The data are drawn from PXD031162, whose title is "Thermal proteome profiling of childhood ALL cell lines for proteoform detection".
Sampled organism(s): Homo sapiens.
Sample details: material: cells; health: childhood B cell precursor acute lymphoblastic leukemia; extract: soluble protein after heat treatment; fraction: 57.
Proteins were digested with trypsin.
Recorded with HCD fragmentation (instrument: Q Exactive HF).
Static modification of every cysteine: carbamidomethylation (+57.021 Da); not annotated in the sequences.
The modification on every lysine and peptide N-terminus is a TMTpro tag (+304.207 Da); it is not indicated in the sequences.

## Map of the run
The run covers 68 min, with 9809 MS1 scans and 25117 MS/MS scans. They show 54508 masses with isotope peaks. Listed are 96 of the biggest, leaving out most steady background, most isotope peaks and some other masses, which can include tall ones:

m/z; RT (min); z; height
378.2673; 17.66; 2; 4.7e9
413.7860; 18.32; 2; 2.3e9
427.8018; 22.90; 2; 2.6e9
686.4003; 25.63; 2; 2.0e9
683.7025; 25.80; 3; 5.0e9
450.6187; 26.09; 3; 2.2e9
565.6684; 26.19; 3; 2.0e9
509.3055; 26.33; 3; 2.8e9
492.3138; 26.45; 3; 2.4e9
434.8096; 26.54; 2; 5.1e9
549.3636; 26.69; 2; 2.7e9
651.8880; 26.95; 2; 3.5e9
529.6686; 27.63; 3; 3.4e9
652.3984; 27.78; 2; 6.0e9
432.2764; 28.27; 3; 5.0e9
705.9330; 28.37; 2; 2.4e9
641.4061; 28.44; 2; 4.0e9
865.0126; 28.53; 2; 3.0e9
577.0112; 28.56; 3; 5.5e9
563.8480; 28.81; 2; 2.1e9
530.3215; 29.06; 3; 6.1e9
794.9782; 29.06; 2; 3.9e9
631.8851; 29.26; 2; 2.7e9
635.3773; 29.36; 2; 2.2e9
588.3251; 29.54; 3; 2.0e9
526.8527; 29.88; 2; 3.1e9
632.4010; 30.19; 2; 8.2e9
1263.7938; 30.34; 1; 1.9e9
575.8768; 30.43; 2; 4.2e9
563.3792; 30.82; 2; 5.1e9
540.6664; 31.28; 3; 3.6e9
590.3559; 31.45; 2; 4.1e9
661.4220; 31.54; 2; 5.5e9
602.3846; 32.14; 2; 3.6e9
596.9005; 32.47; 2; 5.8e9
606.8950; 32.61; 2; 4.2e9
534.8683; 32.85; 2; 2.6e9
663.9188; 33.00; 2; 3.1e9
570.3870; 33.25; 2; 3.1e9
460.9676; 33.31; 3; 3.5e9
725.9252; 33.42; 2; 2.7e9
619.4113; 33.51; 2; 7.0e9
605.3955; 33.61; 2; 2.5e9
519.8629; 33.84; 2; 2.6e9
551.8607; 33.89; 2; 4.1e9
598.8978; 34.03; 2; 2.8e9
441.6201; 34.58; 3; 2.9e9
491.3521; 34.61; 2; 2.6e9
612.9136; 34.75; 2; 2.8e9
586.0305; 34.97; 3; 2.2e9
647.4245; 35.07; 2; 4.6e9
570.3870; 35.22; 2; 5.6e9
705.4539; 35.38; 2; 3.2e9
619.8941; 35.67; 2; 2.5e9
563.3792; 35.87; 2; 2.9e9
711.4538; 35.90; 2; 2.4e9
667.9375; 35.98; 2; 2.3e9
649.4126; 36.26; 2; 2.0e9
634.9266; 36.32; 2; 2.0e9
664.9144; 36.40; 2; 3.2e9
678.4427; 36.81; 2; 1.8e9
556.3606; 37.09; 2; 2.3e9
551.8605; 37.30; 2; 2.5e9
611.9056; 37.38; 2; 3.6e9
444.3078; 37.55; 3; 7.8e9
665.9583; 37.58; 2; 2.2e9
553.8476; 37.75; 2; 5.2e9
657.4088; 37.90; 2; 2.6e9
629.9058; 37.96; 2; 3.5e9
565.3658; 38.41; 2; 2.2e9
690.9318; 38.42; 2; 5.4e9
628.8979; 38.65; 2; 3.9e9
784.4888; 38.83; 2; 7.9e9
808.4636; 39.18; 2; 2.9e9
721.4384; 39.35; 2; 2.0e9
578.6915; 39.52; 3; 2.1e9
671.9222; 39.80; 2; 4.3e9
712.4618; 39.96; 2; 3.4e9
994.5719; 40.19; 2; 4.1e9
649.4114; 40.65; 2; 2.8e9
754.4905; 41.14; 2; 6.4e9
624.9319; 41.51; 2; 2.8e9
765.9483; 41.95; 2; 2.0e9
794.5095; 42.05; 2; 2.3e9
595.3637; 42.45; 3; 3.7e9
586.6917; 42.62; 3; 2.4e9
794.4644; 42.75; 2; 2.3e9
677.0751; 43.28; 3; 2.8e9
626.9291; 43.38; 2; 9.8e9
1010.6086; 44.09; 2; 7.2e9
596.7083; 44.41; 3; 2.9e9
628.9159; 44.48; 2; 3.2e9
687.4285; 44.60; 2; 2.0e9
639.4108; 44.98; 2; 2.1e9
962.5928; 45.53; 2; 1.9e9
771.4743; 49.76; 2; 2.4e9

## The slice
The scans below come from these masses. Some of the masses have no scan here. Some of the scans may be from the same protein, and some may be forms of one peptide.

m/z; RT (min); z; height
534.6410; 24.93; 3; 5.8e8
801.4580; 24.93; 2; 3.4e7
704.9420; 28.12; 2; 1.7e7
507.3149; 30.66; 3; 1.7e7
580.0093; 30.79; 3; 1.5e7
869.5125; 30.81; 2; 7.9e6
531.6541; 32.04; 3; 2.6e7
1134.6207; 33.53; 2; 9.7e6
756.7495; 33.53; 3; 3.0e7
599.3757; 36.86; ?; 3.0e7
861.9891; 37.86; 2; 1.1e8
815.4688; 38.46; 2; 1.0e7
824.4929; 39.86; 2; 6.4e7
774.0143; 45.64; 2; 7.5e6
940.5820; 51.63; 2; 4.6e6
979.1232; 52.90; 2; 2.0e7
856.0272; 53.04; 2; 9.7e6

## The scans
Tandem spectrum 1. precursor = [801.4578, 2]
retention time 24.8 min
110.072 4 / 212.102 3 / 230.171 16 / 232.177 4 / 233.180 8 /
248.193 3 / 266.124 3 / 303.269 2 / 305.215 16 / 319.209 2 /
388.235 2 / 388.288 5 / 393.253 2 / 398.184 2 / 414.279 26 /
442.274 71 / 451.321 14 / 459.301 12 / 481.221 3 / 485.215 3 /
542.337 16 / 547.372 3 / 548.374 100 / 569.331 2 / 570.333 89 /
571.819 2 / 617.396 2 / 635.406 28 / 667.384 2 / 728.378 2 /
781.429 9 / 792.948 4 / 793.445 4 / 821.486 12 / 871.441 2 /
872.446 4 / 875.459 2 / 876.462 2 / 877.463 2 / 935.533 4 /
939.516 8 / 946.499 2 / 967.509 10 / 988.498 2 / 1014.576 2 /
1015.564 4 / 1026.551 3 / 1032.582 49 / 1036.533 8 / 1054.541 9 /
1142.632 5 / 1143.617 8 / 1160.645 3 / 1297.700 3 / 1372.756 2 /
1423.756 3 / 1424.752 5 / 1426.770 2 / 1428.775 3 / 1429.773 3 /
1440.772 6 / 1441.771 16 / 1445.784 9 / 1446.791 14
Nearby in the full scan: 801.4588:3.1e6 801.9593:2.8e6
Best candidate: HQPNWSPK (0.99)
Source protein: Adenosine deaminase (ADA, P00813)
Ion assignments:
y1	451.321
y2	548.374
y3	635.406
y4	821.486
y5	935.533
y6	1032.582
y7	1160.645
b1	442.274
b2	570.333
b3	667.384
b4	781.429
b5	967.509
b6	1054.541
y3-18	617.396
y6-18	1014.576
y6-17	1015.564
y7-18	1142.632
y7-17	1143.617
y7-18^2	571.819
b6-18	1036.533
a1	414.279
a2	542.337
a5	939.516
a6	1026.551
prec-17^2	792.948
internal PN	212.102
internal PNW	398.184
internal PNWS	485.215
H immonium	110.072
cleaved tag	305.215
prec-17^2+i	793.445

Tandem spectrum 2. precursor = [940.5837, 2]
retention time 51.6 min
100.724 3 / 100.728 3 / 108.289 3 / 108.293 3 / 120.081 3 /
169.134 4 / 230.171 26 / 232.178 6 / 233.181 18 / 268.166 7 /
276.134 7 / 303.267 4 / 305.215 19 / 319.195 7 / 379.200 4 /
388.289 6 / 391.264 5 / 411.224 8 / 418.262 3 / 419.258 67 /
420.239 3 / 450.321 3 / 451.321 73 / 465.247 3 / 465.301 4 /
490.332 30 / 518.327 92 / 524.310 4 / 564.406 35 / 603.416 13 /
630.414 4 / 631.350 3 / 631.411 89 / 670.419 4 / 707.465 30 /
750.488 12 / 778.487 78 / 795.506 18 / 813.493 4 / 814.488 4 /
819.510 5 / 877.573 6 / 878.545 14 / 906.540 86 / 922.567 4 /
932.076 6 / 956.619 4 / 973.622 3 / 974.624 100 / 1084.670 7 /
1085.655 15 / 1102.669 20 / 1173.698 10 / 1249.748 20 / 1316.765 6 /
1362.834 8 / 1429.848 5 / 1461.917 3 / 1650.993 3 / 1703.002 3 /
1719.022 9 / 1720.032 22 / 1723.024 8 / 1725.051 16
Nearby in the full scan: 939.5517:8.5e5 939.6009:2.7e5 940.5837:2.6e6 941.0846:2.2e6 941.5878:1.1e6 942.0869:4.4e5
Best candidate: NVIFQPVAE[Methyl]LK (0.90)
Source protein: ATP-dependent 6-phosphofructokinase, platelet type (PFKP, Q01813)
Ion assignments:
y1	451.321
y2	564.406
y3	707.465
y5	877.573
y6	974.624
y8	1249.748
y9	1362.834
y10	1461.917
b1	419.258
b2	518.327
b3	631.411
b4	778.487
b5	906.540
b7	1102.669
b8	1173.698
b9	1316.765
b10	1429.848
y6-18	956.619
y7-18	1084.670
y7-17	1085.655
a1	391.264
a2	490.332
a3	603.416
a4	750.488
a5	878.545
prec-17^2	932.076
internal PVA	268.166
internal FQ	276.134
internal PVAE[Methyl]	411.224
internal PVAE[Methyl]L	524.310
F immonium	120.081
cleaved tag	305.215

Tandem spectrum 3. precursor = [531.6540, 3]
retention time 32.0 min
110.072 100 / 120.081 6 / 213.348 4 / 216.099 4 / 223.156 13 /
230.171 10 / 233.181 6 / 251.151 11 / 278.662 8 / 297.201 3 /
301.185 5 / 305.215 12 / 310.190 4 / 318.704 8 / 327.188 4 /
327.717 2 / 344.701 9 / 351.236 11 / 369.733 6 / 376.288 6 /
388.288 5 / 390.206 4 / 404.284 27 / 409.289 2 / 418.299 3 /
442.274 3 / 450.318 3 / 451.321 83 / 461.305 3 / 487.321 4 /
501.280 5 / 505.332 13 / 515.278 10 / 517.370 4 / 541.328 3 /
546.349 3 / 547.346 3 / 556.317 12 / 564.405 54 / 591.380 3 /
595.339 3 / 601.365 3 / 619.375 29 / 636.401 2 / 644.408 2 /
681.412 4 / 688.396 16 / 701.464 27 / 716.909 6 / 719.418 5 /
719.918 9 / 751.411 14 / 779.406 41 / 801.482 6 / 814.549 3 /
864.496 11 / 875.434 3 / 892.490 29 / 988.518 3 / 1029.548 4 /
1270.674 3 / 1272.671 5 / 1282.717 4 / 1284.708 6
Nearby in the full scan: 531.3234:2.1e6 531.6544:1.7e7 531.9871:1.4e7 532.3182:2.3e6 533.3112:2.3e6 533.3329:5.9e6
Best candidate: VTNCLHIK (0.99)
Source protein: RCC1 and BTB domain-containing protein 1 (RCBTB1, Q8NDN9)
Ion assignments:
y1	451.321
y2	564.405
y3	701.464
y3^2	351.236
y4	814.549
y7^2	595.339
b1	404.284
b2	505.332
b3	619.375
b4	779.406
b5	892.490
b6	1029.548
b6^2	515.278
b2-18	487.321
b3-18	601.365
a1	376.288
a3	591.380
a4	751.411
a5	864.496
internal TN	216.099
internal LH-28	223.156
internal LH	251.151
H immonium	110.072
cleaved tag	305.215

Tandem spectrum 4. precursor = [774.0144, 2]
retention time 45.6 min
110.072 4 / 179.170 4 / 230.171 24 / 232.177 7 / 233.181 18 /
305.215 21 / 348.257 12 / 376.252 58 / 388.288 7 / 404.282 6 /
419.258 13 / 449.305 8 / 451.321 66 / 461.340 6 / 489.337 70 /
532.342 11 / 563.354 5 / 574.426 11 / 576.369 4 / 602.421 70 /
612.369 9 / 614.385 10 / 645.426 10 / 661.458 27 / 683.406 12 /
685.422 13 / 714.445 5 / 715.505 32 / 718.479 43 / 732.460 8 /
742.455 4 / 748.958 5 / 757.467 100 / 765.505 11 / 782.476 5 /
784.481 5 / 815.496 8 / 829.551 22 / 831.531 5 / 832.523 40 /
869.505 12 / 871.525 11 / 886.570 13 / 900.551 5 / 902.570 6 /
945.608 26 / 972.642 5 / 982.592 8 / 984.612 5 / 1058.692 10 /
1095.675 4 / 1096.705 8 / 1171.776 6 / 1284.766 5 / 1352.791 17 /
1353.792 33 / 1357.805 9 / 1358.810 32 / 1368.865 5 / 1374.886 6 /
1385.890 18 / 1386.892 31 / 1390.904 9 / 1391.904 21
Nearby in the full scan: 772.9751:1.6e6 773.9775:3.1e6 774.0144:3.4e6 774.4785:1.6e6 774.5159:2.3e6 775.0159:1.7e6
Best candidate: ALIINGPIK (0.99)
Source protein: AMP deaminase 2 (AMPD2, Q01433)
Ion assignments:
y1	451.321
y3	661.458
y4	718.479
y5	832.523
y6	945.608
y7	1058.692
y8	1171.776
b1	376.252
b2	489.337
b3	602.421
b4	715.505
b5	829.551
b6	886.570
b8	1096.705
y5-17	815.496
a1	348.257
a2	461.340
a3	574.426
prec-17^2	765.505
cleaved tag	305.215

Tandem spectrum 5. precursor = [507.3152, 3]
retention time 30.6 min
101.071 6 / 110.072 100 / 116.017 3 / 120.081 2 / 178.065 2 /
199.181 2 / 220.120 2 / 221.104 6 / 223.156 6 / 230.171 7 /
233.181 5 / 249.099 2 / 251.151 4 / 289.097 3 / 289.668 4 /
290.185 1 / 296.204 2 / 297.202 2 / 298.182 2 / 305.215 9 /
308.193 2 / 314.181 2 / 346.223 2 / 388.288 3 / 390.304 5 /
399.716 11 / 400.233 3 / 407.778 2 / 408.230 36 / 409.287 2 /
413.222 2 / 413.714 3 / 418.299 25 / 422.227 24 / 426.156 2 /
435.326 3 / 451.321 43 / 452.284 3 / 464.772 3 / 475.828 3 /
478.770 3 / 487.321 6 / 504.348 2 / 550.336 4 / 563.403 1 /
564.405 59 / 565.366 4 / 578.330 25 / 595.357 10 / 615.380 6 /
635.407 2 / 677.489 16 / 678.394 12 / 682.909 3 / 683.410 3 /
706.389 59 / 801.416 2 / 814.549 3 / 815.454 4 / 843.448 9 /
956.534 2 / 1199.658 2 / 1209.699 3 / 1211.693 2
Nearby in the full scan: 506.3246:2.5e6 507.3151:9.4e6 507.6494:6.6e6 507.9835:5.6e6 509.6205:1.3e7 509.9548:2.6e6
Best candidate: LCQHIIK (0.99)
Source protein: RCC1 and BTB domain-containing protein 1 (RCBTB1, Q8NDN9)
Ion assignments:
y1	451.321
y2	564.405
y3	677.489
y4	814.549
y4^2	407.778
b1	418.299
b2	578.330
b3	706.389
b4	843.448
b4^2	422.227
b5	956.534
b5^2	478.770
b4-18^2	413.222
b4-17^2	413.714
a1	390.304
a2	550.336
a3	678.394
a4	815.454
internal HI-28	223.156
internal HI	251.151
internal CQ	289.097
internal CQH	426.156
Q immonium	101.071
H immonium	110.072
cleaved tag	305.215

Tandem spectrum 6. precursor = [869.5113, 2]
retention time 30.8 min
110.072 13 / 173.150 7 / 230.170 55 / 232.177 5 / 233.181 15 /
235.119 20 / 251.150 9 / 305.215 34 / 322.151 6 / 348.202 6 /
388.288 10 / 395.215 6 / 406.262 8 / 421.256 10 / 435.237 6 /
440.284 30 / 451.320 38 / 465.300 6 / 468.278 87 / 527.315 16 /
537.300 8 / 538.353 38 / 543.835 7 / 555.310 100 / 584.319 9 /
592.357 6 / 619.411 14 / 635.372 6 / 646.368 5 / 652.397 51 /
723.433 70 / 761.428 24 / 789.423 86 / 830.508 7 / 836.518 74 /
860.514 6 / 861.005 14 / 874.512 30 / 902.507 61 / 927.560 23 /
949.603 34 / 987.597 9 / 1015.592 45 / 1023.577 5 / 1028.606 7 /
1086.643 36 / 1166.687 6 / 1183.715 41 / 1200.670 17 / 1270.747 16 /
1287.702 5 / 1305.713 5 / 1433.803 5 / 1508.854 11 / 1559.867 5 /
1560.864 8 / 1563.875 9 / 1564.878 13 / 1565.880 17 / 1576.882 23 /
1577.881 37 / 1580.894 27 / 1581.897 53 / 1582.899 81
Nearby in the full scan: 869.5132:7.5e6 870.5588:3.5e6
Best candidate: YSPHLLANSK (0.99)
Source protein: Adenosine deaminase (ADA, P00813)
Ion assignments:
y1	451.320
y2	538.353
y3	652.397
y4	723.433
y5	836.518
y6	949.603
y7^2	543.835
y8	1183.715
y8^2	592.357
y9	1270.747
b1	468.278
b2	555.310
b4	789.423
b5	902.507
b6	1015.592
b8	1200.670
b9	1287.702
y3-17	635.372
y8-17	1166.687
b2-18	537.300
a1	440.284
a2	527.315
a4	761.428
a5	874.512
a6	987.597
prec-18^2	860.514
prec-17^2	861.005
internal PH	235.119
internal HL	251.150
internal SPH	322.151
internal PHL	348.202
internal SPHL	435.237
internal PHLLAN	646.368
H immonium	110.072
cleaved tag	305.215

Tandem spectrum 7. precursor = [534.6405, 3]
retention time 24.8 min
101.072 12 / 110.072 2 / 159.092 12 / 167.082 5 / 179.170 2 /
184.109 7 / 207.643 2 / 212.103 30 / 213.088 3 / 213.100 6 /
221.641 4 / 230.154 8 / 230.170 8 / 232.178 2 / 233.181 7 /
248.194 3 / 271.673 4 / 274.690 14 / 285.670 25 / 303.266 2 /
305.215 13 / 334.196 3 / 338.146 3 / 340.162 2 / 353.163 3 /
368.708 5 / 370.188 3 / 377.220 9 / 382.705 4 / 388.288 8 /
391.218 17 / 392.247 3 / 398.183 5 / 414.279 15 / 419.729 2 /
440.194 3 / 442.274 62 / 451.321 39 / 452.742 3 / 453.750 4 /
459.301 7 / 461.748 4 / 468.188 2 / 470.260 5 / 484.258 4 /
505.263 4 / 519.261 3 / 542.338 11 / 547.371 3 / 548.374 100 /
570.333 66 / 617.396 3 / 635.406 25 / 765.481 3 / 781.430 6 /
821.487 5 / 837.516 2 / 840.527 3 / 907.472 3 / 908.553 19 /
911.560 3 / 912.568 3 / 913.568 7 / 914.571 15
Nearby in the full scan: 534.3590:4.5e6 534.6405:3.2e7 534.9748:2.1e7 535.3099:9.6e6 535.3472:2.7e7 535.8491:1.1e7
The same neutral mass as scan 1, at another charge and at about the same time. The peaks in common include that scan's b1, b2, b4, y1, y2, y3 and y4.
Best candidate: HQPNWSPK (0.99)
Source protein: Adenosine deaminase (ADA, P00813)
Ion assignments:
y1	451.321
y2	548.374
y2^2	274.690
y3	635.406
y4	821.487
b1	442.274
b1^2	221.641
b2	570.333
b2^2	285.670
b3^2	334.196
b4	781.430
b4^2	391.218
b5^2	484.258
y3-18	617.396
b4-17^2	382.705
b6-17^2	519.261
a1	414.279
a2	542.338
internal PN-28	184.109
internal PN	212.103
internal QPN	340.162
internal PNW	398.183
Q immonium	101.072
H immonium	110.072
W immonium	159.092
cleaved tag	305.215

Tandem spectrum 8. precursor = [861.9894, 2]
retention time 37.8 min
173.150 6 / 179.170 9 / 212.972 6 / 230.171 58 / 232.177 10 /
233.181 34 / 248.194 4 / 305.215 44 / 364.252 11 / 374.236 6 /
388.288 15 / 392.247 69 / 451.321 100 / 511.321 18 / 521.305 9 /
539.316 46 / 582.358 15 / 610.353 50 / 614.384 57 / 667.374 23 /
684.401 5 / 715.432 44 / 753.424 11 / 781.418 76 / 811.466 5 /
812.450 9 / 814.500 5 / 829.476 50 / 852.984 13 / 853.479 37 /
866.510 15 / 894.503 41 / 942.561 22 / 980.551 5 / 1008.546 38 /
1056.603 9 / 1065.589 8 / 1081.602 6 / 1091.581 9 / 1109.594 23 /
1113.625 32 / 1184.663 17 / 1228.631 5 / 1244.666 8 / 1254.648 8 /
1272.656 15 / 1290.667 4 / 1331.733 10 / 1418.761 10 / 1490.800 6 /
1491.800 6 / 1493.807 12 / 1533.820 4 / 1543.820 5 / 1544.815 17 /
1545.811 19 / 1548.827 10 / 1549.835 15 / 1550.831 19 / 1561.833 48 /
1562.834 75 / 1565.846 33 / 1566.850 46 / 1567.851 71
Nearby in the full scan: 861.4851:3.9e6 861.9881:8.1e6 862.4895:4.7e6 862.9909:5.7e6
Best candidate: SFAGNLNTYK (0.99)
Source protein: ATP-dependent 6-phosphofructokinase, platelet type (PFKP, Q01813)
Ion assignments:
y1	451.321
y2	614.384
y3	715.432
y4	829.476
y5	942.561
y6	1056.603
y7	1113.625
y8	1184.663
y9	1331.733
b1	392.247
b2	539.316
b3	610.353
b4	667.374
b5	781.418
b6	894.503
b7	1008.546
b8	1109.594
b9	1272.656
y4-18	811.466
y4-17	812.450
b2-18	521.305
b8-18	1091.581
b9-18	1254.648
a1	364.252
a2	511.321
a3	582.358
a5	753.424
a6	866.510
a7	980.551
a8	1081.602
a9	1244.666
prec-18^2	852.984
prec-17^2	853.479
cleaved tag	305.215

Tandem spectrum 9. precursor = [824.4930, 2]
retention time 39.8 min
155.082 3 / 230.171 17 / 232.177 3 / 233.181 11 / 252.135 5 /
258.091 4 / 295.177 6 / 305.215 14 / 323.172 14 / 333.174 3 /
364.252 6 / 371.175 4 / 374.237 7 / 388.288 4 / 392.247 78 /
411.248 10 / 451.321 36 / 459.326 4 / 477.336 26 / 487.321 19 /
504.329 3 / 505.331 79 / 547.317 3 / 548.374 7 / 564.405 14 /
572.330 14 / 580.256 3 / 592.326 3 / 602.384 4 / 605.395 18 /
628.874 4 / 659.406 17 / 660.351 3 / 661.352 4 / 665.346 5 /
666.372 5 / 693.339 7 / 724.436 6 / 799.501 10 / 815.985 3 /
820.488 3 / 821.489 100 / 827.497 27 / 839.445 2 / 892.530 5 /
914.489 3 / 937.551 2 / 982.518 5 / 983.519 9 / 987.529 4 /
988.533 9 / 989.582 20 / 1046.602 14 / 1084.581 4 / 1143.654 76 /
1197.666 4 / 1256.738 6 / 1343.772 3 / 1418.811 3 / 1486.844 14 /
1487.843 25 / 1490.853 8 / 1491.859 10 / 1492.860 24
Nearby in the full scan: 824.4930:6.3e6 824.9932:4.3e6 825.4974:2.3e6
Best candidate: SLPGPAPCLK (0.99)
Source protein: AMP deaminase 2 (AMPD2, Q01433)
Ion assignments:
y1	451.321
y2	564.405
y3	724.436
y4	821.489
y5	892.530
y6	989.582
y7	1046.602
y8	1143.654
y8^2	572.330
y9	1256.738
y9^2	628.874
b1	392.247
b2	505.331
b3	602.384
b4	659.406
b6	827.497
b8	1084.581
b9	1197.666
b2-18	487.321
a1	364.252
a2	477.336
a6	799.501
prec-17^2	815.985
internal PG	155.082
internal PGP	252.135
internal PC	258.091
internal PGPA	323.172
internal PCL	371.175
internal PGPAPC	580.256
cleaved tag	305.215

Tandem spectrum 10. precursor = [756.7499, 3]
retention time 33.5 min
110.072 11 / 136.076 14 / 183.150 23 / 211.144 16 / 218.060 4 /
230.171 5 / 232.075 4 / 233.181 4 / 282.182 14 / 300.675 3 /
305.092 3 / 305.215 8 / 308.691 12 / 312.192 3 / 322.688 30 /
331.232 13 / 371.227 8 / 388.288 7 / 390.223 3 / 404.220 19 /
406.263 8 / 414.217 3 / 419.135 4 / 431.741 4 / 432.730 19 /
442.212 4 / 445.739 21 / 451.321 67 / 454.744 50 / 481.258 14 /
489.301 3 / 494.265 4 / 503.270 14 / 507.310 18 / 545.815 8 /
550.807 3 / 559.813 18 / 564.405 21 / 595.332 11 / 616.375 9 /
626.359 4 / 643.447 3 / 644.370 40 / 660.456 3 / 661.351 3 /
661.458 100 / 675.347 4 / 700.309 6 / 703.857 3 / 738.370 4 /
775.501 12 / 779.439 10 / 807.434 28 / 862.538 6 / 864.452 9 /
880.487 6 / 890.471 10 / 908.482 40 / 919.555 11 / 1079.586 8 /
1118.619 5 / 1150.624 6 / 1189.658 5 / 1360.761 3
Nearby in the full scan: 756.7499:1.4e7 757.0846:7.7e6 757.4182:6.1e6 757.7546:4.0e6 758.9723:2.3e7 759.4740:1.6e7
Best candidate: TTHYTPLACGSNPLK (0.99)
Source protein: H/ACA ribonucleoprotein complex subunit DKC1 (DKC1, O60832)
Ion assignments:
y1	451.321
y2	564.405
y3	661.458
y3^2	331.232
y4	775.501
y5	862.538
y6	919.555
y7	1079.586
y8	1150.624
y10	1360.761
b1	406.263
b2	507.310
b3	644.370
b3^2	322.688
b4	807.434
b4^2	404.220
b5	908.482
b5^2	454.744
b6^2	503.270
b7	1118.619
b7^2	559.813
b8	1189.658
b8^2	595.332
b9^2	675.347
b10^2	703.857
y3-18	643.447
b2-18	489.301
b3-18	626.359
b5-18	890.471
b5-18^2	445.739
b6-18^2	494.265
b7-18^2	550.807
b11-18^2	738.370
a3	616.375
a4	779.439
a5	880.487
internal PL-28	183.150
internal PL	211.144
internal CG	218.060
internal AC	232.075
internal PLA	282.182
internal CGS	305.092
internal TPL	312.192
internal CGSN	419.135
internal PLAC	442.212
H immonium	110.072
Y immonium	136.076
cleaved tag	305.215

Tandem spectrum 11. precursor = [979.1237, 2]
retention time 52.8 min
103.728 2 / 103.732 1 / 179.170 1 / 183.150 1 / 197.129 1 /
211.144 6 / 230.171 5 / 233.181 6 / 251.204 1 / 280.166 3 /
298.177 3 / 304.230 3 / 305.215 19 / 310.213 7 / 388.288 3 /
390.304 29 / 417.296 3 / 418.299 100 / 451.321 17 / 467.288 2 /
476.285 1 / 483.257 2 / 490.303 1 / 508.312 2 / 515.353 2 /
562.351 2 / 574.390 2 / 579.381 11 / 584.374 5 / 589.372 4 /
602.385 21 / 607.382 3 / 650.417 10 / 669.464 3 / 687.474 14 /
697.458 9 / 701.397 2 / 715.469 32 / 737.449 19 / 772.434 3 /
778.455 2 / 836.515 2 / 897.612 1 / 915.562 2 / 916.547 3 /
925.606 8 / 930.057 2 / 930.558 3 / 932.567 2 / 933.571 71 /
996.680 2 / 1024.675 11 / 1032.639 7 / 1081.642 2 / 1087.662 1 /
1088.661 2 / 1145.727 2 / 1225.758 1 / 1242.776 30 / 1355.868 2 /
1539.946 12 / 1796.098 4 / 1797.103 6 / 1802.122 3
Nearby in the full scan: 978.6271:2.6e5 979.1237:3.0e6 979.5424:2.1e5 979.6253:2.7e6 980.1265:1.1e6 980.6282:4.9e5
Best candidate: LPSIPLVPVSAQK (0.99)
Source protein: Mitochondrial import receptor subunit TOM34 (TOMM34, Q15785)
Ion assignments:
y1	451.321
y2	579.381
y3	650.417
y4	737.449
y5	836.515
y6	933.571
y6^2	467.288
y7	1032.639
y8	1145.727
y9	1242.776
y10	1355.868
y12	1539.946
b1	418.299
b2	515.353
b3	602.385
b4	715.469
b6	925.606
b7	1024.675
y2-17	562.351
y6-18	915.562
y6-17	916.547
y7-17^2	508.312
y9-17	1225.758
b3-18	584.374
b4-18	697.458
a1	390.304
a3	574.390
a4	687.474
a6	897.612
a7	996.680
internal IP-28	183.150
internal VP	197.129
internal IP	211.144
internal PSI-18	280.166
internal PSI	298.177
internal PLV	310.213
internal PVSAQ	483.257
internal PSIPLV	607.382
cleaved tag	305.215

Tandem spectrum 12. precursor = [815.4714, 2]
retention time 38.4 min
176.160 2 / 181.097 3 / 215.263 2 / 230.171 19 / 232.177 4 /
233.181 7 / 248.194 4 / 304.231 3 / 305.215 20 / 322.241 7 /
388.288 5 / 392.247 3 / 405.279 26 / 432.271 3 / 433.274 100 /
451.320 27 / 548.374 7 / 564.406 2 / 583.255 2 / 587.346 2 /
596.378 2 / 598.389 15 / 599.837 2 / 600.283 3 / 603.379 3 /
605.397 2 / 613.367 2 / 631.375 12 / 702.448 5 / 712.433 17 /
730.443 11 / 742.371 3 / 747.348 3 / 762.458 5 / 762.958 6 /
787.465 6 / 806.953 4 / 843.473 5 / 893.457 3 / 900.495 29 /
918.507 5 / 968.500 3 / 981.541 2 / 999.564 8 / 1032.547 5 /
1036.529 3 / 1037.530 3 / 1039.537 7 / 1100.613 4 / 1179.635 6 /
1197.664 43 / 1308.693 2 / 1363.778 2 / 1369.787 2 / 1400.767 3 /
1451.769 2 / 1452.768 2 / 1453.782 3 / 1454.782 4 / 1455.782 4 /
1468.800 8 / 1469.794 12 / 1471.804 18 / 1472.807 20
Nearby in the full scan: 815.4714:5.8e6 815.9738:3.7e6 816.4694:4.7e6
Best candidate: QPTVGMNFK (0.99)
Source protein: Small ribosomal subunit protein eS17 (RPS17, P08708)
Ion assignments:
y1	451.320
y2	598.389
y3	712.433
y4	843.473
y5	900.495
y6	999.564
y7	1100.613
y8	1197.664
b1	433.274
b3	631.375
b4	730.443
b5	787.465
b6	918.507
b7	1032.547
b3-18	613.367
a1	405.279
a3	603.379
a4	702.448
prec-17^2	806.953
internal PTVGMN	600.283
cleaved tag	305.215

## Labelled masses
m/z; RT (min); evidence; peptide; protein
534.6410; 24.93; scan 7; HQPNWSPK; ADA
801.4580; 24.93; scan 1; HQPNWSPK; ADA
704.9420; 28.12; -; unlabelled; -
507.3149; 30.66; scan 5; LCQHIIK; RCBTB1
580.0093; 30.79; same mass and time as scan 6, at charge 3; YSPHLLANSK; ADA
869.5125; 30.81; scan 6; YSPHLLANSK; ADA
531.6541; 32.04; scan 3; VTNCLHIK; RCBTB1
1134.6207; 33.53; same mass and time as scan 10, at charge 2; TTHYTPLACGSNPLK; DKC1
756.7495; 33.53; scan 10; TTHYTPLACGSNPLK; DKC1
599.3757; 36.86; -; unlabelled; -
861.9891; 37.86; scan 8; SFAGNLNTYK; PFKP
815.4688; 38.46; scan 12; QPTVGMNFK; RPS17
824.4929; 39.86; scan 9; SLPGPAPCLK; AMPD2
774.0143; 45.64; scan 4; ALIINGPIK; AMPD2
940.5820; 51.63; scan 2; NVIFQPVAE[Methyl]LK; PFKP
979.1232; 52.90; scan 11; LPSIPLVPVSAQK; TOMM34
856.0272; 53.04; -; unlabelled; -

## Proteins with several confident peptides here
- Scans 1, 6 and 7: 2 peptides of Adenosine deaminase (ADA, P00813). These scans cover residues 102-111 and 157-164 of its 363 residues.
- Scans 2 and 8: 2 peptides of ATP-dependent 6-phosphofructokinase, platelet type (PFKP, Q01813). These scans cover residues 386-395 and 726-736 of its 784 residues.
- Scans 3 and 5: 2 peptides of RCC1 and BTB domain-containing protein 1 (RCBTB1, Q8NDN9). These scans cover residues 174-181 and 458-464 of its 531 residues.
- Scans 4 and 9: 2 peptides of AMP deaminase 2 (AMPD2, Q01433). These scans cover residues 46-55 and 310-318 of its 825 residues.